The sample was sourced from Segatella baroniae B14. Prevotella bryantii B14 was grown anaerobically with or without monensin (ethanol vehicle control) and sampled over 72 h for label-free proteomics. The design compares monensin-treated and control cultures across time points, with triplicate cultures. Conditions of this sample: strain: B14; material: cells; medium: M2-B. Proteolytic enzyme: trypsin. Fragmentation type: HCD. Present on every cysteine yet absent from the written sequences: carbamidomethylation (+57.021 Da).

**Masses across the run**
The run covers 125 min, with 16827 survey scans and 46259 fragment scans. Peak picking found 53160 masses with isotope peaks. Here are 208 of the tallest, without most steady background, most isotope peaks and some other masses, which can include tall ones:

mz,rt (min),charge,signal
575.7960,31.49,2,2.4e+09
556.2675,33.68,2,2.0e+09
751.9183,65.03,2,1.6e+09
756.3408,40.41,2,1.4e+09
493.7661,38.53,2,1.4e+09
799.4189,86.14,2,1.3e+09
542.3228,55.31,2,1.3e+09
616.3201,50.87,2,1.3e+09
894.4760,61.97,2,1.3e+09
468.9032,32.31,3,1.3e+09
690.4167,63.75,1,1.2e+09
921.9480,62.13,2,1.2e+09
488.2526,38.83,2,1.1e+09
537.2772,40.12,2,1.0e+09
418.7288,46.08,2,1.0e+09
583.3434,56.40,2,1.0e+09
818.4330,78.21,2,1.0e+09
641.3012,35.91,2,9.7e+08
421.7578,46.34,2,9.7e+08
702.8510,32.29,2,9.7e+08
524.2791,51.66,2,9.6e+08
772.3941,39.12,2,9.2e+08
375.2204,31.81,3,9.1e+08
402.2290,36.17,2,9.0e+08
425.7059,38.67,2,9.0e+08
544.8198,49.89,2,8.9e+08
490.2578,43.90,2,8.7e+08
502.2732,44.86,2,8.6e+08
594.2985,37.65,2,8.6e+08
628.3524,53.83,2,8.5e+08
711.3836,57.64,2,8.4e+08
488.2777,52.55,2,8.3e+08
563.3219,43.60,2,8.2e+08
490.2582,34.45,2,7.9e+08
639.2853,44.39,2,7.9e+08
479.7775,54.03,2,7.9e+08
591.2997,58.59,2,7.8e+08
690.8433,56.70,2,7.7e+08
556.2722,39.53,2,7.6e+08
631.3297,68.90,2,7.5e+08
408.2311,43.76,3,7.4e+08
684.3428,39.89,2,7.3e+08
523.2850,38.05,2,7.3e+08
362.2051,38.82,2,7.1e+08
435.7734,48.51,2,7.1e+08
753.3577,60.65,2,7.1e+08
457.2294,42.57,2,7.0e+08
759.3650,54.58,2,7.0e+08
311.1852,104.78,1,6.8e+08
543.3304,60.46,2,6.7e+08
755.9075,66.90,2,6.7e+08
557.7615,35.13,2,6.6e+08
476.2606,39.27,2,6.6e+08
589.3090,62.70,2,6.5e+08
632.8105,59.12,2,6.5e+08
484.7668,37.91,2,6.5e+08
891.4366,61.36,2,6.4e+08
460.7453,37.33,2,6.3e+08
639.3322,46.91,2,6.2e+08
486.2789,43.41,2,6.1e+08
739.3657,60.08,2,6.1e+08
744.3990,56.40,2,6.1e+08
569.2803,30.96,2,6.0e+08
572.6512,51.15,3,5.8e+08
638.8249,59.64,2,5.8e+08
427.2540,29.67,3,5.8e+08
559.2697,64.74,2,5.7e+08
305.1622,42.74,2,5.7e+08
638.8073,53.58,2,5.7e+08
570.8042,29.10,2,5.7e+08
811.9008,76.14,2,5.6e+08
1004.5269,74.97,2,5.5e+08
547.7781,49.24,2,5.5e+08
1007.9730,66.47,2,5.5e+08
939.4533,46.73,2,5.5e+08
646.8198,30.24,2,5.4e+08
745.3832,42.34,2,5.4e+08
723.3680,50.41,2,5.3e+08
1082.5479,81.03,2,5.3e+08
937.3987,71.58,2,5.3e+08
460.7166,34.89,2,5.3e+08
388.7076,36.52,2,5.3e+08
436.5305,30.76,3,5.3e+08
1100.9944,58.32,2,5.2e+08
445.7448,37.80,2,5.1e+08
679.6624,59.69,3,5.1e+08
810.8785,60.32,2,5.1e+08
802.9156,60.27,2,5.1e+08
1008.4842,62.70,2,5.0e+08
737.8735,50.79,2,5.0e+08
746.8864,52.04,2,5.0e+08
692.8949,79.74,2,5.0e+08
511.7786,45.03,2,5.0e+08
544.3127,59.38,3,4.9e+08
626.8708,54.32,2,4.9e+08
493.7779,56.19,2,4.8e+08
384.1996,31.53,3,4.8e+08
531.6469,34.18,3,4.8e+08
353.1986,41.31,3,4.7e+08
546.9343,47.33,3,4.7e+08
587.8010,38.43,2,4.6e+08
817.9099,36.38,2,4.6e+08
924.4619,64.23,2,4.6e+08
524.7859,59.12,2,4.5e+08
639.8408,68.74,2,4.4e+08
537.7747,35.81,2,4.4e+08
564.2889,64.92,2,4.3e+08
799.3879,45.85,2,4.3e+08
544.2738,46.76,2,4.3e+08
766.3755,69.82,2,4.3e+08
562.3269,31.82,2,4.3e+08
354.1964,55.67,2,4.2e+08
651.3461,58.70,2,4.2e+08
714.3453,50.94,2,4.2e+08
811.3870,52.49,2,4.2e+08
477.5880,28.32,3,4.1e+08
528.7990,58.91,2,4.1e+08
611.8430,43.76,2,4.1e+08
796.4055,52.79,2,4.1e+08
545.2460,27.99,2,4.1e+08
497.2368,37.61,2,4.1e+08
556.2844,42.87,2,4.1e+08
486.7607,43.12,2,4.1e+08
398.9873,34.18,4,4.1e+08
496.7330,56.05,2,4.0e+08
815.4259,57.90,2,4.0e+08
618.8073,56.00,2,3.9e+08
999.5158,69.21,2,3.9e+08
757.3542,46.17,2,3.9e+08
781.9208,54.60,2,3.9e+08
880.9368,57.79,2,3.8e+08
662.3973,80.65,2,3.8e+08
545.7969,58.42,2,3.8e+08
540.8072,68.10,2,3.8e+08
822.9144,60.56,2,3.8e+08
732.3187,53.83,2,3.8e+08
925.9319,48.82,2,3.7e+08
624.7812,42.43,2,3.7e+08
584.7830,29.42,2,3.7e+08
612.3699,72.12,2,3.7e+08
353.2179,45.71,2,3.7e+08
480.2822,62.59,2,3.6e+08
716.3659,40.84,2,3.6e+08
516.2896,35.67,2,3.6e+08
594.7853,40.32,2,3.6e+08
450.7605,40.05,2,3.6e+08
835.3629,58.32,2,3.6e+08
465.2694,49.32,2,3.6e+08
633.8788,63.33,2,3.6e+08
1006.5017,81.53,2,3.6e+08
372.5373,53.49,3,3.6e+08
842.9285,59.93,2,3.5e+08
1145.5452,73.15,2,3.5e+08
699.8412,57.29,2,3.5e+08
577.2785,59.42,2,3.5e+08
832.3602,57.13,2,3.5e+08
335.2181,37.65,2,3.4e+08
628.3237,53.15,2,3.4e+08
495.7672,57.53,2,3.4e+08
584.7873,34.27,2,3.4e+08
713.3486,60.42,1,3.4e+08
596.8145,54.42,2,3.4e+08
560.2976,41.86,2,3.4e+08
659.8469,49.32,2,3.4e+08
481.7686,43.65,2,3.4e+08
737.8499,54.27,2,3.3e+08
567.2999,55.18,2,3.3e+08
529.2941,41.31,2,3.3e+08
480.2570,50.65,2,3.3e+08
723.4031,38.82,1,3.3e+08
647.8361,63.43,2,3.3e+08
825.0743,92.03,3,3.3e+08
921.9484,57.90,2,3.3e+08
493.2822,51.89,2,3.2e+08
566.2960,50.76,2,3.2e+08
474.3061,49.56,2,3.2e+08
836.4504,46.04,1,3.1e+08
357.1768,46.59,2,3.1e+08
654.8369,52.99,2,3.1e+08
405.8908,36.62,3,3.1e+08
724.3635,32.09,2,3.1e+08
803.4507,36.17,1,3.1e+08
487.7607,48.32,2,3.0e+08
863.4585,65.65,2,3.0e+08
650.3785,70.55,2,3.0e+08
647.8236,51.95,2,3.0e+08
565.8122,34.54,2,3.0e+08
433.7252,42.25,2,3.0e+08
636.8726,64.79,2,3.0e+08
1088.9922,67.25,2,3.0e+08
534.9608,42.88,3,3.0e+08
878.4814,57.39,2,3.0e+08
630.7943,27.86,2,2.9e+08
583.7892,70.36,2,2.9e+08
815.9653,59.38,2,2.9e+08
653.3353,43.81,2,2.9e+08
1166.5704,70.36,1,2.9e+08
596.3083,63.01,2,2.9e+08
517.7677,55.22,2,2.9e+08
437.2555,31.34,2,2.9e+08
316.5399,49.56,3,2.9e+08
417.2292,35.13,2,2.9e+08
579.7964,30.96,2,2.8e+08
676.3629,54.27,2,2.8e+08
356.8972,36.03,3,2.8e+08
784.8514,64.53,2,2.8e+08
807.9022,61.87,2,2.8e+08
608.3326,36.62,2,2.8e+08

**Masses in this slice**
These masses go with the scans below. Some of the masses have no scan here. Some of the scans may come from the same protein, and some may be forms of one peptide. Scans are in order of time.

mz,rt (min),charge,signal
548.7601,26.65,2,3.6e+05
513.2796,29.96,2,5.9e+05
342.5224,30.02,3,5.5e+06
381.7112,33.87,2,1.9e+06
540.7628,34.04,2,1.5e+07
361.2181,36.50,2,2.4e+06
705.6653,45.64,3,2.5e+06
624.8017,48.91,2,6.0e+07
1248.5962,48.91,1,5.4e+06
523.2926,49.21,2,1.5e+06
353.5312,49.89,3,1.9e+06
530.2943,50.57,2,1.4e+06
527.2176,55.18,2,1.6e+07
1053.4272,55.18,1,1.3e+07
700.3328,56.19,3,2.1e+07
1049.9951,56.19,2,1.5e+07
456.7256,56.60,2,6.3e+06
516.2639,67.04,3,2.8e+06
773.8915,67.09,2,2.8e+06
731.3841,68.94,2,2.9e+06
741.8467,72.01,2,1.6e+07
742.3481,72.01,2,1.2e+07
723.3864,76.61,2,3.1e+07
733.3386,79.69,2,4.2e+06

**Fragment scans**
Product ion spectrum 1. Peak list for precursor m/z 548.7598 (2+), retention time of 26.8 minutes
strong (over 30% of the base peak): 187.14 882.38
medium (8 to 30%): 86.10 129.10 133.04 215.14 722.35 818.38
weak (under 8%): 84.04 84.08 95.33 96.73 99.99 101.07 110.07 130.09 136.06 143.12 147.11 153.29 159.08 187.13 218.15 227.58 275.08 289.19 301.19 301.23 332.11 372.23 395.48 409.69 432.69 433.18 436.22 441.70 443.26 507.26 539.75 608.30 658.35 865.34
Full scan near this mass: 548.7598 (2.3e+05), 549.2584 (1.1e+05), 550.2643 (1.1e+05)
First choice: TICNTAM(ox)AAK
Match confidence: 99%
Fragment annotation:
| m/z | ion |
|---|---|
| 187.14 | a2 |
| 882.38 | y8 |
| 818.38 | y8-CH4SO |
| 129.10 | y1-H2O |
| 86.10 | immonium L/I |
| 215.14 | b2 |
| 133.04 | immonium C(cam) |
| 722.35 | y7 |
| 658.35 | y7-CH4SO |
| 507.26 | y5 |
| 608.30 | y6 |
| 147.11 | y1 |
| 218.15 | y2 |
| 432.69 | y8-H2O²⁺ |
| 275.08 | internal-CN |
| 84.08 | immonium K-NH3 |
| 130.09 | y1-NH3 |
| 436.22 | y4 |
| 865.34 | y8-NH3 |
| 441.70 | y8²⁺ |
| 539.75 | prec-H2O²⁺ |
| 443.26 | y5-CH4SO |
| 289.19 | y3 |
| 372.23 | y4-CH4SO |
| 433.18 | y8-NH3²⁺ |
| 409.69 | y8-CH4SO²⁺ |

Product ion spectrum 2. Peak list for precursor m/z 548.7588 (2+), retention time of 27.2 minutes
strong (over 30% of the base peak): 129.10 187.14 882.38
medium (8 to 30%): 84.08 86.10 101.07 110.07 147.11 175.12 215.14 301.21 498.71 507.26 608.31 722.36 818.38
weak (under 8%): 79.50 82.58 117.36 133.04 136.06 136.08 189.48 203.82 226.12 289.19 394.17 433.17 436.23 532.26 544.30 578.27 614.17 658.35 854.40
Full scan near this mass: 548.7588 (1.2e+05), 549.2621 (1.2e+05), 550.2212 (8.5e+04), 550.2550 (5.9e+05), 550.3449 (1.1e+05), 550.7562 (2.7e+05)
Same precursor as scan 1 and at about the same time. Recurring here: that scan's b2, y1, y3, y4, y5, y6, y7 and y8.
First choice: TICNTAM(ox)AAK
Match confidence: 99%
Fragment annotation:
| m/z | ion |
|---|---|
| 187.14 | a2 |
| 882.38 | y8 |
| 129.10 | y1-H2O |
| 818.38 | y8-CH4SO |
| 86.10 | immonium L/I |
| 215.14 | b2 |
| 147.11 | y1 |
| 507.26 | y5 |
| 608.31 | y6 |
| 84.08 | immonium K-NH3 |
| 722.36 | y7 |
| 133.04 | immonium C(cam) |
| 658.35 | y7-CH4SO |
| 436.23 | y4 |
| 289.19 | y3 |

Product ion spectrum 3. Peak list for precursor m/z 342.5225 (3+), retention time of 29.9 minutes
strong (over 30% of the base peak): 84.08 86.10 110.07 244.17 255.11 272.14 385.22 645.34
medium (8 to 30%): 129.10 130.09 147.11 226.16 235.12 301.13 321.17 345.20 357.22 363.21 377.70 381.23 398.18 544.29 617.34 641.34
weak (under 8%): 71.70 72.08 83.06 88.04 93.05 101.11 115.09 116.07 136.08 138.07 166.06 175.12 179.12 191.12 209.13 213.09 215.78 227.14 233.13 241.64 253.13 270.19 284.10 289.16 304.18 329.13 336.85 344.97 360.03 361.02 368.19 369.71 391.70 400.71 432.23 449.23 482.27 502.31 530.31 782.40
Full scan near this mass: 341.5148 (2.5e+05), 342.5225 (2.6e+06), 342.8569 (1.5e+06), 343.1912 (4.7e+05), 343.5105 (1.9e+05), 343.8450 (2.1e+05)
First choice: DRIPYHPK
Match confidence: 99%
Fragment annotation:
| m/z | ion |
|---|---|
| 110.07 | immonium H |
| 385.22 | b3 |
| 272.14 | b2 |
| 244.17 | y2 |
| 86.10 | immonium L/I |
| 645.34 | b5 |
| 255.11 | b2-NH3 |
| 84.08 | immonium K-NH3 |
| 617.34 | a5 |
| 129.10 | y1-H2O |
| 301.13 | internal-YH |
| 147.11 | y1 |
| 357.22 | a3 |
| 235.12 | internal-HP |
| 226.16 | y2-H2O |
| 398.18 | internal-PYH |
| 381.23 | y3 |
| 130.09 | y1-NH3 |
| 321.17 | y5²⁺ |
| 641.34 | y5 |
| 544.29 | y4 |
| 363.21 | y3-H2O |
| 191.12 | y3²⁺ |
| 227.14 | y2-NH3 |
| 136.08 | immonium Y |
| 304.18 | y7³⁺ |
| 233.13 | b4-NH3²⁺ |
| 782.40 | b6 |
| 391.70 | b6²⁺ |
| 530.31 | internal-RIPY |
| 88.04 | a1 |
| 101.11 | immonium K |
| 368.19 | b3-NH3 |
| 270.19 | internal-RI |
| 241.64 | b4²⁺ |
| 336.85 | prec-NH3³⁺ |
| 482.27 | b4 |

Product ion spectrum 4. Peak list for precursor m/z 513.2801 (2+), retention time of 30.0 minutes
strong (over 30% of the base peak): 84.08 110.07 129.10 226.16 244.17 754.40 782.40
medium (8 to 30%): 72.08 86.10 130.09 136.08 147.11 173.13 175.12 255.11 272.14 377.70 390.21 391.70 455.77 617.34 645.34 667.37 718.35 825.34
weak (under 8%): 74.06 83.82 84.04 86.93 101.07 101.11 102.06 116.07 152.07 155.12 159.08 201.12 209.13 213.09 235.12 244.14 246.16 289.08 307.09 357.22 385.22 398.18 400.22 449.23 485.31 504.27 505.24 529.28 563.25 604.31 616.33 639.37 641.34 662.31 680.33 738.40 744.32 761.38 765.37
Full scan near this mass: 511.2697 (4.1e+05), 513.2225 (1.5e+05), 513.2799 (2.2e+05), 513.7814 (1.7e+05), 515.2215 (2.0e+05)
Same neutral mass as scan 3, at another charge and at about the same time. The peaks in common include scan 3's b2, b3, b5, b6, b6²⁺, y1, y2 and y5.
First choice: DRIPYHPK
Match confidence: 99%
Fragment annotation:
| m/z | ion |
|---|---|
| 244.17 | y2 |
| 782.40 | b6 |
| 754.40 | a6 |
| 129.10 | y1-H2O |
| 110.07 | immonium H |
| 226.16 | y2-H2O |
| 84.08 | immonium K-NH3 |
| 645.34 | b5 |
| 147.11 | y1 |
| 86.10 | immonium L/I |
| 455.77 | y7²⁺ |
| 617.34 | a5 |
| 391.70 | b6²⁺ |
| 255.11 | b2-NH3 |
| 130.09 | y1-NH3 |
| 136.08 | immonium Y |
| 272.14 | b2 |
| 504.27 | prec-H2O²⁺ |
| 641.34 | y5 |
| 385.22 | b3 |
| 101.11 | immonium K |
| 244.14 | a2 |
| 235.12 | internal-HP |
| 398.18 | internal-PYH |
| 765.37 | b6-NH3 |
| 357.22 | a3 |

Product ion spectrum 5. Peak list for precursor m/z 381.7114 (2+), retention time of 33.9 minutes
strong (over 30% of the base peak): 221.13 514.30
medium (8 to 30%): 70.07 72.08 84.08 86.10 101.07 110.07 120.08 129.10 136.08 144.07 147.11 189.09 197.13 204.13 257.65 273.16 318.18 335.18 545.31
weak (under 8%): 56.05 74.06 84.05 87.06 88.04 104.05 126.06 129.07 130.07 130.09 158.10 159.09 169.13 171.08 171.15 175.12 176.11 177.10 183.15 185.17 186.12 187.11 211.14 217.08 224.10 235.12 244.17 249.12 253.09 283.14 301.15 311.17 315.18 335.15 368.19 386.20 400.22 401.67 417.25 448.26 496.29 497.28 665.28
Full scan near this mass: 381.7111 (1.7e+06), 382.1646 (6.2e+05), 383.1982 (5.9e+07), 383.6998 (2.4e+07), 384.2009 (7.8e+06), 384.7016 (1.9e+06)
First choice: TFPVNGK
Match confidence: 99%
Fragment annotation:
| m/z | ion |
|---|---|
| 221.13 | a2 |
| 514.30 | y5 |
| 70.07 | immonium P |
| 318.18 | y3 |
| 129.10 | y1-H2O |
| 120.08 | immonium F |
| 257.65 | y5²⁺ |
| 72.08 | immonium V |
| 84.08 | immonium K-NH3 |
| 147.11 | y1 |
| 204.13 | y2 |
| 197.13 | internal-PV |
| 169.13 | internal-PV-CO |
| 311.17 | internal-PVN |
| 74.06 | a1 |
| 417.25 | y4 |
| 249.12 | b2 |
| 301.15 | y3-NH3 |
| 130.09 | y1-NH3 |
| 87.06 | immonium N |
| 368.19 | internal-PVNG |
| 497.28 | y5-NH3 |
| 186.12 | y2-H2O |
| 187.11 | y2-NH3 |
| 400.22 | y4-NH3 |

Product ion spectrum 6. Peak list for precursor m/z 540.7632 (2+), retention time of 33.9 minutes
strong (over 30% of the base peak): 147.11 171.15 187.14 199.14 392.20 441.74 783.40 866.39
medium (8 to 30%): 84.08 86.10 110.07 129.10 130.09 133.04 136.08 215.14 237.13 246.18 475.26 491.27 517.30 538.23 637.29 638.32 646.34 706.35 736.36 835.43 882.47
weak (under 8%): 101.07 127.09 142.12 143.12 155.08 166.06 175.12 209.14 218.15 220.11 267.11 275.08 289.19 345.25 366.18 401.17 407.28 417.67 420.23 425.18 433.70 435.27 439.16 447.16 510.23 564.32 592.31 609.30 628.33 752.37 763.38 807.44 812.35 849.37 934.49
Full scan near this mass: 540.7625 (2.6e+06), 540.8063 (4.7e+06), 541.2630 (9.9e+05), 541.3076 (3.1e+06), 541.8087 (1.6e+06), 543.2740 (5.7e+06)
Against scan 2, this peptide measures about 15.99 Da lighter. Recurring here: scan 2's b2, y1 and y3. Moved by the same mass: scan 2's y4 to 420.23, y5 to 491.27, y6 to 592.31, y7 to 706.35, y8 to 866.39.
First choice: TICNTAMAAK
Match confidence: 99%
Fragment annotation:
| m/z | ion |
|---|---|
| 187.14 | a2 |
| 147.11 | y1 |
| 866.39 | y8 |
| 86.10 | immonium L/I |
| 130.09 | y1-NH3 |
| 129.10 | y1-H2O |
| 84.08 | immonium K-NH3 |
| 491.27 | y5 |
| 215.14 | b2 |
| 133.04 | immonium C(cam) |
| 706.35 | y7 |
| 420.23 | y4 |
| 289.19 | y3 |
| 592.31 | y6 |
| 849.37 | y8-NH3 |
| 425.18 | y8-NH3²⁺ |
| 447.16 | internal-CNTA |
| 433.70 | y8²⁺ |
| 218.15 | y2 |
Likely also present: VVVHEGDVVK, 2+, precursor 540.81. Ions: b2 199.14, y2 246.18, y3 345.25, b4 435.27, y5 517.30, b5 564.32, y6 646.34, b7 736.36, y7 783.40, b8 835.43, y8 882.47, b9 934.49

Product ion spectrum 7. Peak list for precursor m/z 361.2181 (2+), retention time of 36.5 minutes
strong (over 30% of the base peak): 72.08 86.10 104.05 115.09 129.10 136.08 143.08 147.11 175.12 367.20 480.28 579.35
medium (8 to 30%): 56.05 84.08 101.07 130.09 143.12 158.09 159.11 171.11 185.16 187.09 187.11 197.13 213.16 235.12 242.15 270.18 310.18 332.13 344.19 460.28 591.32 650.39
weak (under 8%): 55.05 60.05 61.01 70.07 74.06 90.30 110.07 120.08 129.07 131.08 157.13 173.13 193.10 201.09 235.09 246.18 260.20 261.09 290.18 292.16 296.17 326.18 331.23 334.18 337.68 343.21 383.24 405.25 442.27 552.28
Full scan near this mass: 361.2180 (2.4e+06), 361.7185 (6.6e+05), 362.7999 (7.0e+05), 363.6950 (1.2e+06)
First choice: AAVIGYK
Match confidence: 90%
Fragment annotation:
| m/z | ion |
|---|---|
| 72.08 | immonium V |
| 115.09 | a2 |
| 86.10 | immonium L/I |
| 480.28 | y4 |
| 367.20 | y3 |
| 143.08 | b2 |
| 147.11 | y1 |
| 129.10 | y1-H2O |
| 579.35 | y5 |
| 136.08 | immonium Y |
| 185.16 | internal-VI-CO |
| 130.09 | y1-NH3 |
| 143.12 | internal-AV-CO |
| 84.08 | immonium K-NH3 |
| 310.18 | y2 |
| 242.15 | b3 |
| 650.39 | y6 |
| 270.18 | internal-VIG |
| 213.16 | internal-VI |
| 171.11 | internal-AV |
| 290.18 | y5²⁺ |
| 292.16 | y2-H2O |

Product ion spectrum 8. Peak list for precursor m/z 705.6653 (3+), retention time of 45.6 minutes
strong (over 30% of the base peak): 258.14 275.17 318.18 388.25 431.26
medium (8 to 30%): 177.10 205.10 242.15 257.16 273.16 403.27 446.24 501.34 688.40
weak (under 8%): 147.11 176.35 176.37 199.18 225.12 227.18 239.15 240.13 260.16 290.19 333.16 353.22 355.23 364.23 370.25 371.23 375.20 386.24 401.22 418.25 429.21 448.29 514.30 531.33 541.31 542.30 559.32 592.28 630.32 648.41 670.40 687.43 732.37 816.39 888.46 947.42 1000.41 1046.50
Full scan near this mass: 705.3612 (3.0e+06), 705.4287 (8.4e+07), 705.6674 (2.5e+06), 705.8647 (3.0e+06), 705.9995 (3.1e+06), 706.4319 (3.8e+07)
First choice: VDSVHDM(ox)AEQVGVANTAPMK
Match confidence: 90%
Fragment annotation:
| m/z | ion |
|---|---|
| 446.24 | y4 |
| 147.11 | y1 |
| 429.21 | y4-NH3 |
| 888.46 | y9 |
| 375.20 | y3 |
| 732.37 | y7 |
| 1000.41 | b9 |

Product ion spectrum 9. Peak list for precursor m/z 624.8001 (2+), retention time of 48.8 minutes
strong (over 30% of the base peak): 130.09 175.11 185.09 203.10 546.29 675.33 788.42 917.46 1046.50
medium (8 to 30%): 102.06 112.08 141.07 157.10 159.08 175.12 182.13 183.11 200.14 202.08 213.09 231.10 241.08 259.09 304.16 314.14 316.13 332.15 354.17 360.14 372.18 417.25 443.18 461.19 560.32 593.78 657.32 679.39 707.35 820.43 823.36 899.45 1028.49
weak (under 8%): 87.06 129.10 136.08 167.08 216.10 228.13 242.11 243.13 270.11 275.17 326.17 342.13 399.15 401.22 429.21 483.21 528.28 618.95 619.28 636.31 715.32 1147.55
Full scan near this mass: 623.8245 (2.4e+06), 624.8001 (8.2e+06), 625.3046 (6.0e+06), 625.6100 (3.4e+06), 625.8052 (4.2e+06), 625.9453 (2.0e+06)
First choice: TTEEIEELER
Match confidence: 99%
Fragment annotation:
| m/z | ion |
|---|---|
| 675.33 | y5 |
| 1046.50 | y8 |
| 788.42 | y6 |
| 917.46 | y7 |
| 185.09 | b2-H2O |
| 175.11 | a2 |
| 203.10 | b2 |
| 546.29 | y4 |
| 314.14 | b3-H2O |
| 417.25 | y3 |
| 259.09 | internal-EE |
| 231.10 | internal-TE |
| 461.19 | b4 |
| 175.12 | y1 |
| 102.06 | immonium E |
| 1028.49 | y8-H2O |
| 899.45 | y7-H2O |
| 304.16 | y2 |
| 360.14 | internal-TEE |
| 657.32 | y5-H2O |
| 241.08 | internal-EE-H2O |
| 443.18 | b4-H2O |
| 332.15 | b3 |
| 354.17 | internal-EEI-H2O |
| 372.18 | internal-EEI |
| 213.09 | internal-TE-H2O |
| 243.13 | internal-EI |
| 1147.55 | y9 |
| 342.13 | internal-TEE-H2O |
| 528.28 | y4-H2O |

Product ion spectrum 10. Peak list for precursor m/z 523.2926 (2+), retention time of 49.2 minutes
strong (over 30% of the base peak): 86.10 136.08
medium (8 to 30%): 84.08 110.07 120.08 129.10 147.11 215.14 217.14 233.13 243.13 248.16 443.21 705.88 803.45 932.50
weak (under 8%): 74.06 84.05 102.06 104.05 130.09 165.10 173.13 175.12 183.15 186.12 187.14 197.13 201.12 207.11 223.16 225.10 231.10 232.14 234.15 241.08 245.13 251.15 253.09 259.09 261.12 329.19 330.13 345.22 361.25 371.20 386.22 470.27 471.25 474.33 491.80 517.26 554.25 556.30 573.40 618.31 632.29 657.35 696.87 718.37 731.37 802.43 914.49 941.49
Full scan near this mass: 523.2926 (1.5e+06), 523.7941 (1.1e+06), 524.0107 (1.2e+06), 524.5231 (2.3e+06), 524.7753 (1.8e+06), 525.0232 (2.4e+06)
First choice: IEDDVLITK
Match confidence: 99%
Fragment annotation:
| m/z | ion |
|---|---|
| 86.10 | immonium L/I |
| 215.14 | a2 |
| 129.10 | y1-H2O |
| 803.45 | y7 |
| 84.08 | immonium K-NH3 |
| 147.11 | y1 |
| 932.50 | y8 |
| 443.21 | internal-DDVL |
| 243.13 | b2 |
| 248.16 | y2 |
| 102.06 | immonium E |
| 330.13 | internal-DDV |
| 84.05 | immonium E-H2O |
| 361.25 | y3 |
| 130.09 | y1-NH3 |
| 474.33 | y4 |
| 573.40 | y5 |
| 914.49 | y8-H2O |
| 554.25 | b5-H2O |
| 74.06 | immonium T |

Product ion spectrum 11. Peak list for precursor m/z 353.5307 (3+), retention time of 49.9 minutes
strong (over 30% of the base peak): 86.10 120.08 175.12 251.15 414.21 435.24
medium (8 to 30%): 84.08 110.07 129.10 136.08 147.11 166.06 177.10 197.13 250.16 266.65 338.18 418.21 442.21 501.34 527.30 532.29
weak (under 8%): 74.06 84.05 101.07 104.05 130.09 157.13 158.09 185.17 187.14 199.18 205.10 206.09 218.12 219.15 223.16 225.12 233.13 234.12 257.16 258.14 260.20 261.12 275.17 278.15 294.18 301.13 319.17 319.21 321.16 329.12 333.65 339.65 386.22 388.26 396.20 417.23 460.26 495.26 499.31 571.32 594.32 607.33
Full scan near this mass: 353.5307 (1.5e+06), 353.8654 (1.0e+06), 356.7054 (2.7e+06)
First choice: IHYLPPYR
Match confidence: 99%
Fragment annotation:
| m/z | ion |
|---|---|
| 435.24 | y3 |
| 414.21 | b3 |
| 86.10 | immonium L/I |
| 251.15 | b2 |
| 175.12 | y1 |
| 338.18 | y2 |
| 527.30 | b4 |
| 532.29 | y4 |
| 136.08 | immonium Y |
| 266.65 | y4²⁺ |
| 418.21 | y3-NH3 |
| 110.07 | immonium H |
| 321.16 | y2-NH3 |
| 396.20 | b3-H2O |
| 233.13 | internal-PY-CO |
| 499.31 | a4 |
| 301.13 | internal-HY |
| 158.09 | y1-NH3 |
| 417.23 | y3-H2O |
| 386.22 | a3 |
| 261.12 | internal-PY |
| 223.16 | a2 |
| 218.12 | y3²⁺ |

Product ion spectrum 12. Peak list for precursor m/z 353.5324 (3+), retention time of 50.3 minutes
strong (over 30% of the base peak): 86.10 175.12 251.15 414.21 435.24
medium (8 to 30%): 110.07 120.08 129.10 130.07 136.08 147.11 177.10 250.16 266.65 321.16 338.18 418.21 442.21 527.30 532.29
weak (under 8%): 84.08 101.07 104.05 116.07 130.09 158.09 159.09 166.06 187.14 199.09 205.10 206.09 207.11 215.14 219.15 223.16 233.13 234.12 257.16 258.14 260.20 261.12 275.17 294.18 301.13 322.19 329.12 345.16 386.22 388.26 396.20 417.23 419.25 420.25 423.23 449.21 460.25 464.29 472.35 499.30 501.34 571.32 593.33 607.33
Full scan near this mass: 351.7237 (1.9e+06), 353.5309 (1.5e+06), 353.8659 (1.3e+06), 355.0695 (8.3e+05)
Same precursor as scan 11 and at about the same time. Shared peaks include that scan's b2, b3, b4, y1, y2, y3, y4 and y4²⁺.
First choice: IHYLPPYR
Match confidence: 99%
Fragment annotation:
| m/z | ion |
|---|---|
| 435.24 | y3 |
| 414.21 | b3 |
| 86.10 | immonium L/I |
| 251.15 | b2 |
| 175.12 | y1 |
| 338.18 | y2 |
| 527.30 | b4 |
| 136.08 | immonium Y |
| 532.29 | y4 |
| 266.65 | y4²⁺ |
| 418.21 | y3-NH3 |
| 110.07 | immonium H |
| 321.16 | y2-NH3 |
| 233.13 | internal-PY-CO |
| 396.20 | b3-H2O |
| 499.30 | a4 |
| 158.09 | y1-NH3 |
| 301.13 | internal-HY |
| 417.23 | y3-H2O |
| 261.12 | internal-PY |
| 386.22 | a3 |
| 223.16 | a2 |

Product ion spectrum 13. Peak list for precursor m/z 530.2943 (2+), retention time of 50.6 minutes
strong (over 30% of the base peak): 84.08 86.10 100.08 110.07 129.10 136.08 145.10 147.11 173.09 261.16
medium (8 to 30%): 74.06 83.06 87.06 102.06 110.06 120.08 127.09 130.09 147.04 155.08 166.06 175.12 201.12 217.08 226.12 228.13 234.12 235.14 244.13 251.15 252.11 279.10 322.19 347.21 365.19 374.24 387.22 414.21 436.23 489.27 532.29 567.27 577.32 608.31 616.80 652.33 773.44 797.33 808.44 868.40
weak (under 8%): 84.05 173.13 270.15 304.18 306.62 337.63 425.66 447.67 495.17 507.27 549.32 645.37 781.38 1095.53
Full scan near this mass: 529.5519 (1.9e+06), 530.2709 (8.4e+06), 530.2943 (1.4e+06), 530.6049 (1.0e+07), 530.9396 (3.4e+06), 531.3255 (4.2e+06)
First choice: IHYLPPYR isolated at M+1
Match confidence: 50%
Fragment annotation:
| m/z | ion |
|---|---|
| 86.10 | immonium L/I |
| 136.08 | immonium Y |
| 110.07 | immonium H |
| 251.15 | b2 |
| 808.44 | y6 |
| 532.29 | y4 |
| 414.21 | b3 |
| 175.12 | y1 |
| 645.37 | y5 |

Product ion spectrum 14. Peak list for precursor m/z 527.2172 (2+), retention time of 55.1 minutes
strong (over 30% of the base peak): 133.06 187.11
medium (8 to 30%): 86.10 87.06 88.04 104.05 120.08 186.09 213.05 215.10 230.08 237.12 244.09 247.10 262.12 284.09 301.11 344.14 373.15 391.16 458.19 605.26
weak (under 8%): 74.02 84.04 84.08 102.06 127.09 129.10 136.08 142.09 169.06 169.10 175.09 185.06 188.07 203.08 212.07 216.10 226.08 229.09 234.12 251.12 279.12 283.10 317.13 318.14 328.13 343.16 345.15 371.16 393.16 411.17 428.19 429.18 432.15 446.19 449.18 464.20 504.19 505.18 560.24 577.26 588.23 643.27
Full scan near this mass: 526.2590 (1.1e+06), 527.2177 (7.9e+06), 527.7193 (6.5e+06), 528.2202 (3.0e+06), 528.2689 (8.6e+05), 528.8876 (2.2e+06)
First choice: DVENFMANN
Match confidence: 99%
Fragment annotation:
| m/z | ion |
|---|---|
| 187.11 | a2 |
| 133.06 | y1 |
| 87.06 | immonium N |
| 230.08 | y2-NH3 |
| 215.10 | b2 |
| 605.26 | b5 |
| 247.10 | y2 |
| 104.05 | immonium M |
| 120.08 | immonium F |
| 244.09 | internal-EN |
| 391.16 | internal-ENF |
| 186.09 | internal-AN |
| 301.11 | y3-NH3 |
| 373.15 | internal-ENF-H2O |
| 458.19 | b4 |
| 262.12 | internal-NF |
| 88.04 | a1 |
| 344.14 | b3 |
| 226.08 | internal-EN-H2O |
| 318.14 | y3 |
| 393.16 | internal-NFM |
| 234.12 | internal-NF-CO |
| 432.15 | y4-NH3 |
| 203.08 | internal-MA |
| 251.12 | internal-FM-CO |
| 279.12 | internal-FM |
| 175.09 | internal-MA-CO |
| 588.23 | b5-NH3 |
| 577.26 | a5 |
| 102.06 | immonium E |
| 229.09 | y2-H2O |
| 84.04 | immonium E-H2O |
| 449.18 | y4 |
| 343.16 | internal-VEN |
| 317.13 | internal-MAN |
| 464.20 | internal-NFMA |

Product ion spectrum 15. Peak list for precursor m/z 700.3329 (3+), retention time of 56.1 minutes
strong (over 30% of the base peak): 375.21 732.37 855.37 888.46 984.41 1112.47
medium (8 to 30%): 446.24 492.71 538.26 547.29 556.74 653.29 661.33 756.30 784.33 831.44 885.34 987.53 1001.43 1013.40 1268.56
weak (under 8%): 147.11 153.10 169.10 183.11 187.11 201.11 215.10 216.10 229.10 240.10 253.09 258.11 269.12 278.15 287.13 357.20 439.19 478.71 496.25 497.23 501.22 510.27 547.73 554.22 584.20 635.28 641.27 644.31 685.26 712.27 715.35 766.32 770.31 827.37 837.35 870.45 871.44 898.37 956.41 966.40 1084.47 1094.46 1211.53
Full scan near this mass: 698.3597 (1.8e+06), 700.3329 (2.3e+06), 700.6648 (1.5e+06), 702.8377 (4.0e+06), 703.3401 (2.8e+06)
Compared with scan 8, the neutral mass is about 16.00 Da lighter. Recurring here: scan 8's y1, y3, y4, y7 and y9. Shifted by that mass: that scan's b9 to 984.41.
First choice: VDSVHDMAEQVGVANTAPMK
Match confidence: 99%
Fragment annotation:
| m/z | ion |
|---|---|
| 888.46 | y9 |
| 375.21 | y3 |
| 732.37 | y7 |
| 1112.47 | b10 |
| 984.41 | b9 |
| 855.37 | b8 |
| 661.33 | y6 |
| 784.33 | b7 |
| 987.53 | y10 |
| 653.29 | b6 |
| 831.44 | y8 |
| 446.24 | y4 |
| 547.29 | y5 |
| 1268.56 | b12 |
| 556.74 | b10²⁺ |
| 492.71 | b9²⁺ |
| 538.26 | b5 |
| 278.15 | y2 |
| 147.11 | y1 |
| 215.10 | b2 |
| 240.10 | internal-EQ-H2O |
| 229.10 | internal-PM |
| 871.44 | y9-NH3 |
| 201.11 | internal-PM-CO |
| 837.35 | b8-H2O |
| 715.35 | y7-NH3 |
| 1211.53 | b11 |
| 253.09 | internal-HD |
| 1094.46 | b10-H2O |
| 258.11 | internal-EQ |
| 966.40 | b9-H2O |
| 635.28 | b6-H2O |
| 357.20 | y3-H2O |
| 269.12 | internal-ANT-H2O |
| 766.32 | b7-H2O |
| 827.37 | a8 |
| 287.13 | internal-ANT |
| 644.31 | y6-NH3 |
| 510.27 | a5 |
| 870.45 | y9-H2O |
| 187.11 | a2 |
| 169.10 | internal-AP |
| 1084.47 | a10 |
| 547.73 | b10-H2O²⁺ |
| 216.10 | internal-NT |
| 956.41 | a9 |

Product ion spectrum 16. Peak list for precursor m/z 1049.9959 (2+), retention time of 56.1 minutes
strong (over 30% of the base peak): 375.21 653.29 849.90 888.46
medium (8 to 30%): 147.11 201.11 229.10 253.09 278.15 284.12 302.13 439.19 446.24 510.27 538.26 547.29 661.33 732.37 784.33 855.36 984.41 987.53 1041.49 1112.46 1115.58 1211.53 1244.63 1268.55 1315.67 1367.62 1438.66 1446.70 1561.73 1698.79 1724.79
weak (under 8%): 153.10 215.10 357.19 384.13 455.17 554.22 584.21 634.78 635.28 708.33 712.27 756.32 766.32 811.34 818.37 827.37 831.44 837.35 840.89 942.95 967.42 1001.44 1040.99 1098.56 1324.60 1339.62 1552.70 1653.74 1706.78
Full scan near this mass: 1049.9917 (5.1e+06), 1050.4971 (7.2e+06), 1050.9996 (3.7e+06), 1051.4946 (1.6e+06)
The same neutral mass as scan 15, at another charge and at about the same time. Shared peaks include that scan's y3, y4, y5, y6, y7, y8, y9 and y10.
First choice: VDSVHDMAEQVGVANTAPMK
Match confidence: 99%
Fragment annotation:
| m/z | ion |
|---|---|
| 375.21 | y3 |
| 888.46 | y9 |
| 653.29 | b6 |
| 849.90 | y16²⁺ |
| 1211.53 | b11 |
| 1112.46 | b10 |
| 732.37 | y7 |
| 1561.73 | y15 |
| 855.36 | b8 |
| 984.41 | b9 |
| 1315.67 | y13 |
| 784.33 | b7 |
| 538.26 | b5 |
| 446.24 | y4 |
| 987.53 | y10 |
| 1244.63 | y12 |
| 510.27 | a5 |
| 1446.70 | y14 |
| 661.33 | y6 |
| 1367.62 | b13 |
| 253.09 | internal-HD |
| 1115.58 | y11 |
| 1268.55 | b12 |
| 1724.79 | b17 |
| 1698.79 | y16 |
| 1041.49 | prec-NH3²⁺ |
| 547.29 | y5 |
| 201.11 | internal-PM-CO |
| 278.15 | y2 |
| 284.12 | b3-H2O |
| 302.13 | b3 |
| 229.10 | internal-PM |
| 147.11 | y1 |
| 439.19 | internal-DSVH |
| 1438.66 | b14 |
| 635.28 | b6-H2O |
| 1098.56 | y11-NH3 |
| 1706.78 | b17-H2O |
| 942.95 | y18²⁺ |
| 827.37 | b16²⁺ |
| 1040.99 | prec-H2O²⁺ |
| 357.19 | y3-H2O |
| 831.44 | y8 |
| 766.32 | b7-H2O |
| 1653.74 | b16 |
| 1552.70 | b15 |
| 634.78 | b12²⁺ |
| 215.10 | b2 |
| 455.17 | internal-HDMA |
| 840.89 | y16-H2O²⁺ |
| 837.35 | b8-H2O |
| 384.13 | internal-HDM |
| 818.37 | b16-H2O²⁺ |
| 1339.62 | a13 |

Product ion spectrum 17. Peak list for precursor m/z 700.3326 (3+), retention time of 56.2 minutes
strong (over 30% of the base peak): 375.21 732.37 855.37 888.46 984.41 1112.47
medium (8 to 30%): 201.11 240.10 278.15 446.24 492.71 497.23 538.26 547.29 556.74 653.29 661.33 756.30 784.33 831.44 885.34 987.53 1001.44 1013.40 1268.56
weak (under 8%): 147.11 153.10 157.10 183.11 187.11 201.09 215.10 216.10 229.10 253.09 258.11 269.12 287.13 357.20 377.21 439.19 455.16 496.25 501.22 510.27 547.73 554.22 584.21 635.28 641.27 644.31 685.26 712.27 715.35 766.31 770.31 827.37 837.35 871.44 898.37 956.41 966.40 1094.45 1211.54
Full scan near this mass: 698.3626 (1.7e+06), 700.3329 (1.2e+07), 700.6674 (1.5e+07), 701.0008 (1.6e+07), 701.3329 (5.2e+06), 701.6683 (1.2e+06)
Same precursor as scan 15 and at about the same time. Shared peaks include scan 15's y3, y4, y5, y6, y7, y8, y9 and y10.
First choice: VDSVHDMAEQVGVANTAPMK
Match confidence: 99%
Fragment annotation:
| m/z | ion |
|---|---|
| 888.46 | y9 |
| 375.21 | y3 |
| 732.37 | y7 |
| 1112.47 | b10 |
| 984.41 | b9 |
| 855.37 | b8 |
| 661.33 | y6 |
| 784.33 | b7 |
| 653.29 | b6 |
| 446.24 | y4 |
| 987.53 | y10 |
| 831.44 | y8 |
| 1268.56 | b12 |
| 547.29 | y5 |
| 492.71 | b9²⁺ |
| 556.74 | b10²⁺ |
| 278.15 | y2 |
| 538.26 | b5 |
| 201.11 | internal-PM-CO |
| 240.10 | internal-EQ-H2O |
| 215.10 | b2 |
| 871.44 | y9-NH3 |
| 837.35 | b8-H2O |
| 229.10 | internal-PM |
| 147.11 | y1 |
| 253.09 | internal-HD |
| 715.35 | y7-NH3 |
| 635.28 | b6-H2O |
| 269.12 | internal-ANT-H2O |
| 357.20 | y3-H2O |
| 1094.45 | b10-H2O |
| 966.40 | b9-H2O |
| 287.13 | internal-ANT |
| 258.11 | internal-EQ |
| 766.31 | b7-H2O |
| 1211.54 | b11 |
| 510.27 | a5 |
| 644.31 | y6-NH3 |
| 827.37 | a8 |
| 187.11 | a2 |
| 547.73 | b10-H2O²⁺ |
| 157.10 | internal-VG |
| 201.09 | internal-AE |
| 956.41 | a9 |
| 216.10 | internal-NT |

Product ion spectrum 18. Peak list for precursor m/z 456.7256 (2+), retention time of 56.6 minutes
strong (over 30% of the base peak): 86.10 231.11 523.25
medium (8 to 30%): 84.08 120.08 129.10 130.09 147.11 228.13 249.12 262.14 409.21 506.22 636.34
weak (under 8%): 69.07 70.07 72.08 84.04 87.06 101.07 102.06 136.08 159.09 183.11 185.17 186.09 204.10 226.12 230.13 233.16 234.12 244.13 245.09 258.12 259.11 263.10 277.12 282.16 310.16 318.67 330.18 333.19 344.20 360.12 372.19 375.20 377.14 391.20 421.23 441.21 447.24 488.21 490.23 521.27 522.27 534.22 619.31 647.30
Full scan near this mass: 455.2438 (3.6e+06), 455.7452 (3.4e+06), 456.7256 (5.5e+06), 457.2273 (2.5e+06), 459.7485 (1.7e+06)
First choice: EFINFDK
Match confidence: 99%
Fragment annotation:
| m/z | ion |
|---|---|
| 86.10 | immonium L/I |
| 523.25 | y4 |
| 120.08 | immonium F |
| 262.14 | y2 |
| 249.12 | a2 |
| 147.11 | y1 |
| 409.21 | y3 |
| 636.34 | y5 |
| 129.10 | y1-H2O |
| 506.22 | y4-NH3 |
| 84.08 | immonium K-NH3 |
| 228.13 | internal-IN |
| 130.09 | y1-NH3 |
| 84.04 | immonium E-H2O |
| 102.06 | a1 |
| 259.11 | b2-H2O |
| 377.14 | internal-NFD |
| 244.13 | y2-H2O |
| 277.12 | b2 |
| 522.27 | internal-FINF |
| 619.31 | y5-NH3 |
| 372.19 | b3-H2O |
| 375.20 | internal-FIN |
| 318.67 | y5²⁺ |
| 310.16 | y5-NH3²⁺ |
| 87.06 | immonium N |
| 490.23 | internal-INFD |
| 391.20 | y3-H2O |

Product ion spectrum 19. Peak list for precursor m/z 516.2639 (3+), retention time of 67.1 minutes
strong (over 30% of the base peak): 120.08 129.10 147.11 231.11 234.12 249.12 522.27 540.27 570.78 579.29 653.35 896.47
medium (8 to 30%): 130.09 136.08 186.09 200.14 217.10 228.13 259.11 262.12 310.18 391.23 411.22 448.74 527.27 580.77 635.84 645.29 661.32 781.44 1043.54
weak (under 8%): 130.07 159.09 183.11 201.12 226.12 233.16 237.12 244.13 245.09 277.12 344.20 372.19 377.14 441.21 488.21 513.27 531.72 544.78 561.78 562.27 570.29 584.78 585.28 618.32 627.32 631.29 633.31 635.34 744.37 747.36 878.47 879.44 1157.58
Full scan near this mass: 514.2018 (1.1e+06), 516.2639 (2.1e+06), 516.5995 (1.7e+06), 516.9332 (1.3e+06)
Relative to scan 18, the neutral mass is about 634.33 Da heavier. The peaks in common include that scan's b2 and y1. Shifted by that mass, divided by the ion's charge: that scan's y2 to 896.47 (y7 here), y3 to 1043.54 (y8 here), y4 to 1157.58 (y9 here), y5²⁺ to 635.84 (y10²⁺ here).
First choice: EFINFDKLETYK
Match confidence: 99%
Fragment annotation:
| m/z | ion |
|---|---|
| 120.08 | immonium F |
| 579.29 | y9²⁺ |
| 653.35 | y5 |
| 522.27 | y8²⁺ |
| 129.10 | y1-H2O |
| 896.47 | y7 |
| 147.11 | y1 |
| 249.12 | a2 |
| 540.27 | y4 |
| 570.78 | y9-NH3²⁺ |
| 234.12 | internal-NF-CO |
| 781.44 | y6 |
| 130.09 | y1-NH3 |
| 411.22 | y3 |
| 136.08 | immonium Y |
| 310.18 | y2 |
| 635.84 | y10²⁺ |
| 1043.54 | y8 |
| 228.13 | internal-IN |
| 448.74 | y7²⁺ |
| 262.12 | internal-NF |
| 200.14 | internal-IN-CO |
| 259.11 | b2-H2O |
| 391.23 | y6²⁺ |
| 377.14 | internal-NFD |
| 1157.58 | y9 |
| 627.32 | y10-NH3²⁺ |
| 570.29 | y9-H2O²⁺ |
| 635.34 | y5-H2O |
| 513.27 | y8-H2O²⁺ |
| 372.19 | b3-H2O |
| 277.12 | b2 |
| 879.44 | y7-NH3 |
| 244.13 | internal-DK |
| 878.47 | y7-H2O |

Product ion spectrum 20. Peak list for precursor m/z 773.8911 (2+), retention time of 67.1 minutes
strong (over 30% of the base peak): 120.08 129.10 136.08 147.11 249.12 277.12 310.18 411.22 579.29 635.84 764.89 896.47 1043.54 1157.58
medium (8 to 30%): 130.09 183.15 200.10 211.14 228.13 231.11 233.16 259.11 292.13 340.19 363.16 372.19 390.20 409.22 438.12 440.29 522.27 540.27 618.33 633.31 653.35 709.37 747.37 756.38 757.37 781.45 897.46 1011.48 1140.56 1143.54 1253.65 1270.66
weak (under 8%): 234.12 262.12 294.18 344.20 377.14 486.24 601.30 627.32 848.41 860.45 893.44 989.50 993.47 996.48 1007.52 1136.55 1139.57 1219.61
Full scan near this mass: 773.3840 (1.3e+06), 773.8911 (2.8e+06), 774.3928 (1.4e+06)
Same neutral mass as scan 19, in a different charge state and at about the same time. Recurring here: that scan's y4, y5, y6, y7, y8, y9, y9²⁺ and y10²⁺.
First choice: EFINFDKLETYK
Match confidence: 99%
Fragment annotation:
| m/z | ion |
|---|---|
| 249.12 | a2 |
| 277.12 | b2 |
| 1157.58 | y9 |
| 1043.54 | y8 |
| 896.47 | y7 |
| 764.89 | prec-H2O²⁺ |
| 136.08 | immonium Y |
| 411.22 | y3 |
| 635.84 | y10²⁺ |
| 147.11 | y1 |
| 120.08 | immonium F |
| 579.29 | y9²⁺ |
| 310.18 | y2 |
| 129.10 | y1-H2O |
| 653.35 | y5 |
| 781.45 | y6 |
| 1270.66 | y10 |
| 259.11 | b2-H2O |
| 1140.56 | y9-NH3 |
| 130.09 | y1-NH3 |
| 540.27 | y4 |
| 228.13 | internal-IN |
| 709.37 | y11²⁺ |
| 522.27 | internal-FINF |
| 372.19 | b3-H2O |
| 633.31 | b5-H2O |
| 1253.65 | y10-NH3 |
| 390.20 | b3 |
| 486.24 | b4-H2O |
| 262.12 | internal-NF |
| 1139.57 | y9-H2O |
| 627.32 | y10-NH3²⁺ |
| 1007.52 | b8 |
| 377.14 | internal-NFD |
| 234.12 | internal-NF-CO |
| 989.50 | b8-H2O |

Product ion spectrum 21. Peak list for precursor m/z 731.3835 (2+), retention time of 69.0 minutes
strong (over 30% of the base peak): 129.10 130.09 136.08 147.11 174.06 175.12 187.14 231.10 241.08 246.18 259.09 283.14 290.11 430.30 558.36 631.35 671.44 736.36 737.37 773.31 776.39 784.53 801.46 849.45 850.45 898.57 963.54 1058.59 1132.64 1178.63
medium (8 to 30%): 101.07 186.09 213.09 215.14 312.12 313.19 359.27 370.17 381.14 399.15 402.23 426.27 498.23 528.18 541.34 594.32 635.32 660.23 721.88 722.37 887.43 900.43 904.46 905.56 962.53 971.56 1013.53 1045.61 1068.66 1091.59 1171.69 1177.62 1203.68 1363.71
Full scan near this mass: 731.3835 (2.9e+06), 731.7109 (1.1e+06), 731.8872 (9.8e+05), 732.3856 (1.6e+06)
First choice: EEASM(ox)NLIQAIVK
Match confidence: 99%
Fragment annotation:
| m/z | ion |
|---|---|
| 671.44 | y6 |
| 898.57 | y8 |
| 558.36 | y5 |
| 246.18 | y2 |
| 147.11 | y1 |
| 430.30 | y4 |
| 259.09 | b2 |
| 784.53 | y7 |
| 773.31 | b7-H2O |
| 129.10 | y1-H2O |
| 241.08 | b2-H2O |
| 231.10 | a2 |
| 130.09 | y1-NH3 |
| 1132.64 | y10 |
| 101.07 | immonium Q |
| 1203.68 | y11 |
| 312.12 | b3-H2O |
| 313.19 | internal-IQA |
| 1045.61 | y9 |
| 359.27 | y3 |
| 541.34 | y5-NH3 |
| 426.27 | internal-LIQA |
| 399.15 | b4-H2O |
| 660.23 | b6-H2O |

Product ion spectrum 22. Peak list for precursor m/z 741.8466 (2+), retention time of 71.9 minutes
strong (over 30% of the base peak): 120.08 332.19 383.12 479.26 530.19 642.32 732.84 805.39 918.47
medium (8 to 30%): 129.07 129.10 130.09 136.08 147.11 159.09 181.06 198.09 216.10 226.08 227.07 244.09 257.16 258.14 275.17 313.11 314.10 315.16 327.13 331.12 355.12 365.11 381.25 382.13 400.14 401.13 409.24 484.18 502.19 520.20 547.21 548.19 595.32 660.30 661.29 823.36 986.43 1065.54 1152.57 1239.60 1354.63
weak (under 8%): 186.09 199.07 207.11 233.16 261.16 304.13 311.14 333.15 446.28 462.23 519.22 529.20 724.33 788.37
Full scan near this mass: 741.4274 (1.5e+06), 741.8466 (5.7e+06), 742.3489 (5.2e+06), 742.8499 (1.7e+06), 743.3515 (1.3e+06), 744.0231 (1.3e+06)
First choice: QDSSFLYYFGQK
Match confidence: 99%
Fragment annotation:
| m/z | ion |
|---|---|
| 805.39 | y6 |
| 642.32 | y5 |
| 479.26 | y4 |
| 918.47 | y7 |
| 332.19 | y3 |
| 120.08 | immonium F |
| 732.84 | prec-H2O²⁺ |
| 1065.54 | y8 |
| 244.09 | b2 |
| 1239.60 | y10 |
| 147.11 | y1 |
| 227.07 | b2-NH3 |
| 129.10 | y1-H2O |
| 660.30 | b6-H2O |
| 136.08 | immonium Y |
| 226.08 | b2-H2O |
| 823.36 | b7-H2O |
| 401.13 | b4-NH3 |
| 1152.57 | y9 |
| 547.21 | b5-H2O |
| 130.09 | y1-NH3 |
| 258.14 | y2-NH3 |
| 661.29 | b6-NH3 |
| 986.43 | b8-H2O |
| 314.10 | b3-NH3 |
| 313.11 | b3-H2O |
| 400.14 | b4-H2O |
| 331.12 | b3 |
| 275.17 | y2 |
| 1354.63 | y11 |
| 216.10 | a2 |
| 257.16 | y2-H2O |
| 327.13 | internal-YY |
| 315.16 | y3-NH3 |
| 462.23 | y4-NH3 |
| 261.16 | internal-FL |
| 311.14 | internal-YF |
| 788.37 | y6-NH3 |
| 186.09 | internal-GQ |
| 333.15 | internal-FGQ |
| 233.16 | internal-FL-CO |

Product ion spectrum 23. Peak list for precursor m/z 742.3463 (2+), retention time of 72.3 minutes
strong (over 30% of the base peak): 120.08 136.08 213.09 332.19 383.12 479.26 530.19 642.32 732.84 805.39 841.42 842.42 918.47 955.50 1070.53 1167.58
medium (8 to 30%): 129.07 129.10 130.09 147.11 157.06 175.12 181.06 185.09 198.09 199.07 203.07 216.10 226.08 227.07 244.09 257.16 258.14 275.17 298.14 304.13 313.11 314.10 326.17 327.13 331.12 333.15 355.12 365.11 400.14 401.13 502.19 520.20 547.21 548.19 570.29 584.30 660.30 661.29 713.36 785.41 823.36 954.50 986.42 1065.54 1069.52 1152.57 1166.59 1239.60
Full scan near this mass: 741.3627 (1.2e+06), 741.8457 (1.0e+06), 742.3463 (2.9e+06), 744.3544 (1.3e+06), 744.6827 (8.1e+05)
First choice: QDSSFLYYFGQK isolated at M+1
Match confidence: 99%
Fragment annotation:
| m/z | ion |
|---|---|
| 805.39 | y6 |
| 642.32 | y5 |
| 479.26 | y4 |
| 120.08 | immonium F |
| 918.47 | y7 |
| 332.19 | y3 |
| 732.84 | prec-H2O²⁺ |
| 136.08 | immonium Y |
| 244.09 | b2 |
| 1065.54 | y8 |
| 147.11 | y1 |
| 227.07 | b2-NH3 |
| 226.08 | b2-H2O |
| 129.10 | y1-H2O |
| 660.30 | b6-H2O |
| 1239.60 | y10 |
| 823.36 | b7-H2O |
| 401.13 | b4-NH3 |
| 258.14 | y2-NH3 |
| 314.10 | b3-NH3 |
| 130.09 | y1-NH3 |
| 661.29 | b6-NH3 |
| 216.10 | a2 |
| 1152.57 | y9 |
| 313.11 | b3-H2O |
| 547.21 | b5-H2O |
| 986.42 | b8-H2O |
| 400.14 | b4-H2O |
| 331.12 | b3 |
| 257.16 | y2-H2O |
| 333.15 | internal-FGQ |
| 327.13 | internal-YY |
| 275.17 | y2 |
| 203.07 | internal-DS |

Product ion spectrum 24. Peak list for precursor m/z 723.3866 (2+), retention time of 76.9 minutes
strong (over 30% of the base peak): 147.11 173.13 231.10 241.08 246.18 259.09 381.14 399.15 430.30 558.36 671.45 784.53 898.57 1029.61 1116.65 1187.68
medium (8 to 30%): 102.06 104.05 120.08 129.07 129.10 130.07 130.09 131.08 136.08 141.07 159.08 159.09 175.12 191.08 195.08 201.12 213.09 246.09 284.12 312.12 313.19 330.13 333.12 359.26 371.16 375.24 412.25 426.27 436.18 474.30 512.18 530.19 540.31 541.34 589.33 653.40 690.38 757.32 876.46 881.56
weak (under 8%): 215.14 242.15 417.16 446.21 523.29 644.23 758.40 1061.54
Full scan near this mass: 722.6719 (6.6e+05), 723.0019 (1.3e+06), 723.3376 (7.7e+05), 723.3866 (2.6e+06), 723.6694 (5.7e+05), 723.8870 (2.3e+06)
Against scan 21, the neutral mass is about 15.99 Da lighter. The peaks in common include that scan's y1, y2, y3, y4, y5, y6, y7 and y8. Moved by the same mass: scan 21's y9 to 1029.61, y10 to 1116.65, y11 to 1187.68.
First choice: EEASMNLIQAIVK
Match confidence: 99%
Fragment annotation:
| m/z | ion |
|---|---|
| 898.57 | y8 |
| 671.45 | y6 |
| 558.36 | y5 |
| 259.09 | b2 |
| 231.10 | a2 |
| 241.08 | b2-H2O |
| 399.15 | b4-H2O |
| 1116.65 | y10 |
| 784.53 | y7 |
| 1187.68 | y11 |
| 1029.61 | y9 |
| 430.30 | y4 |
| 147.11 | y1 |
| 246.18 | y2 |
| 312.12 | b3-H2O |
| 757.32 | b7-H2O |
| 313.19 | internal-IQA |
| 426.27 | internal-LIQA |
| 129.10 | y1-H2O |
| 359.26 | y3 |
| 102.06 | a1 |
| 131.08 | internal-AS-CO |
| 130.09 | y1-NH3 |
| 333.12 | internal-SMN |
| 330.13 | b3 |
| 104.05 | immonium M |
| 246.09 | internal-MN |
| 530.19 | b5-H2O |
| 141.07 | internal-AS-H2O |
| 159.08 | internal-AS |
| 412.25 | internal-QAIV |
| 644.23 | b6-H2O |
| 446.21 | internal-SMNL |
| 242.15 | internal-IQ |
| 417.16 | b4 |

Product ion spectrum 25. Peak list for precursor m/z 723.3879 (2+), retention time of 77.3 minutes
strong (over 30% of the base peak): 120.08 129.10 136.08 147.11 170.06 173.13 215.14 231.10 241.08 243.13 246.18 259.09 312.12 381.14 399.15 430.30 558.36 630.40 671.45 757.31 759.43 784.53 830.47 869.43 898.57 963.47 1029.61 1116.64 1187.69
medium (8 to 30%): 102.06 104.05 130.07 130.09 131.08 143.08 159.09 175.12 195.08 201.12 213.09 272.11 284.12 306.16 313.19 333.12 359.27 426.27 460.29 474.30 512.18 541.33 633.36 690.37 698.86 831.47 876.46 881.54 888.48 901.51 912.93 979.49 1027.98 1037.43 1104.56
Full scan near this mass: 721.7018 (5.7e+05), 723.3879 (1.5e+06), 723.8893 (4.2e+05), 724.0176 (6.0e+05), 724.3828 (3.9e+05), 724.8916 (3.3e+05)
Same precursor as scan 24 and at about the same time. Shared peaks include scan 24's y4, y5, y6, y7, y8, y9, y10 and y11.
First choice: EEASMNLIQAIVK
Match confidence: 99%
Fragment annotation:
| m/z | ion |
|---|---|
| 898.57 | y8 |
| 671.45 | y6 |
| 558.36 | y5 |
| 231.10 | a2 |
| 1116.64 | y10 |
| 259.09 | b2 |
| 1187.69 | y11 |
| 784.53 | y7 |
| 241.08 | b2-H2O |
| 399.15 | b4-H2O |
| 147.11 | y1 |
| 430.30 | y4 |
| 1029.61 | y9 |
| 246.18 | y2 |
| 757.31 | b7-H2O |
| 312.12 | b3-H2O |
| 129.10 | y1-H2O |
| 104.05 | immonium M |
| 313.19 | internal-IQA |
| 102.06 | a1 |
| 130.09 | y1-NH3 |
| 541.33 | y5-NH3 |
| 426.27 | internal-LIQA |
| 359.27 | y3 |
| 333.12 | internal-SMN |
| 881.54 | y8-NH3 |

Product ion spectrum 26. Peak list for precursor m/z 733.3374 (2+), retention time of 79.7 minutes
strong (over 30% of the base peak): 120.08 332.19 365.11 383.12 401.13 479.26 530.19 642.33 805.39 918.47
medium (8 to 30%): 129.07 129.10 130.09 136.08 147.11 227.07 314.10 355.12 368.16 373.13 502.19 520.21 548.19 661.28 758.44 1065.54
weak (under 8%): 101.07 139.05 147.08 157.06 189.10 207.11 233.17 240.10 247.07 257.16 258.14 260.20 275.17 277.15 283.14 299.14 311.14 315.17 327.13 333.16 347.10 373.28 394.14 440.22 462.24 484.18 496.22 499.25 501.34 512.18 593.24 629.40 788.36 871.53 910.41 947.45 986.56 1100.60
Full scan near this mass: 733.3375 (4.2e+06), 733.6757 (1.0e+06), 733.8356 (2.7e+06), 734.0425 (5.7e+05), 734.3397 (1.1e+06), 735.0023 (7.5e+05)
Compared with scan 22, the neutral mass is about 17.02 Da lighter. Recurring here: that scan's y1, y2, y3, y4, y5, y6, y7 and y8. Shifted by that mass: scan 22's b3 to 314.10.
First choice: (pyro)-QDSSFLYYFGQK
Match confidence: 99%
Fragment annotation:
| m/z | ion |
|---|---|
| 805.39 | y6 |
| 120.08 | immonium F |
| 642.33 | y5 |
| 918.47 | y7 |
| 383.12 | b4-H2O |
| 530.19 | b5-H2O |
| 479.26 | y4 |
| 332.19 | y3 |
| 401.13 | b4 |
| 548.19 | b5 |
| 147.11 | y1 |
| 136.08 | immonium Y |
| 129.10 | y1-H2O |
| 1065.54 | y8 |
| 520.21 | a5 |
| 661.28 | b6 |
| 314.10 | b3 |
| 130.09 | y1-NH3 |
| 227.07 | b2 |
| 373.13 | a4 |
| 333.16 | internal-FGQ |
| 275.17 | y2 |
| 258.14 | y2-NH3 |
| 327.13 | internal-YY |
| 311.14 | internal-YF |
| 283.14 | internal-YF-CO |
| 299.14 | internal-YY-CO |
| 257.16 | y2-H2O |
| 101.07 | immonium Q |
| 496.22 | internal-YFGQ |
| 462.24 | y4-NH3 |
| 788.36 | y6-NH3 |
| 440.22 | internal-LYY |
| 277.15 | internal-LY |
| 315.17 | y3-NH3 |
Likely also present: MDFAQM(ox)DELNDIEQQLIK, 3+, precursor 733.01. Ions: b2 247.07, y2 260.20, y3 373.28, b3 394.14, y4 501.34, b5 593.24, y5 629.40, y6 758.44, y7 871.53, y8 986.56, y9 1100.60

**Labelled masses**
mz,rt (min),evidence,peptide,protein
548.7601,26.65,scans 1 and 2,TICNTAM(ox)AAK,pepP
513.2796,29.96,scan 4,DRIPYHPK,pepP
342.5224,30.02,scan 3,DRIPYHPK,pepP
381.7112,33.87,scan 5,TFPVNGK,pepP
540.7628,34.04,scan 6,TICNTAMAAK,pepP
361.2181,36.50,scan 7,AAVIGYK,pepP
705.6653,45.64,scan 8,VDSVHDM(ox)AEQVGVANTAPMK,pepP
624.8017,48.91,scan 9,TTEEIEELER,pepP
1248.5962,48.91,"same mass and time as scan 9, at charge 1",TTEEIEELER,pepP
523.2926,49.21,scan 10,IEDDVLITK,pepP
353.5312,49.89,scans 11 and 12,IHYLPPYR,pepP
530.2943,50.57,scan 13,IHYLPPYR isolated at M+1 (only a guess),"pepP, if the peptide is right"
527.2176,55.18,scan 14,DVENFMANN,pepP
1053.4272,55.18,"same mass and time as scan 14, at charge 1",DVENFMANN,pepP
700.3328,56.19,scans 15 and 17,VDSVHDMAEQVGVANTAPMK,pepP
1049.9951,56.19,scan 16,VDSVHDMAEQVGVANTAPMK,pepP
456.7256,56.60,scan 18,EFINFDK,pepP
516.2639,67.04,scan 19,EFINFDKLETYK,pepP
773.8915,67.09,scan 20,EFINFDKLETYK,pepP
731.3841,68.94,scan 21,EEASM(ox)NLIQAIVK,pepP
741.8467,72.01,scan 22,QDSSFLYYFGQK,pepP
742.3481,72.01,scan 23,QDSSFLYYFGQK isolated at M+1,pepP
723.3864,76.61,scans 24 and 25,EEASMNLIQAIVK,pepP
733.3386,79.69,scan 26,(pyro)-QDSSFLYYFGQK,pepP

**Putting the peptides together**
- Scans 1, 2, 3, 4, 5, 6, 7, 8, 9, 10, 11, 12, 14, 15, 16, 17, 18, 19, 20, 21, 22, 23, 24, 25 and 26: 13 peptides of Xaa-Pro aminopeptidase (pepP, D8DZF0, Segatella baroniae). These scans cover residues 91-102, 135-154, 158-167, 170-177, 197-209, 215-231, 311-317, 461-472, 479-487 and 496-512 of its 512 residues. Scan 13 may belong here too.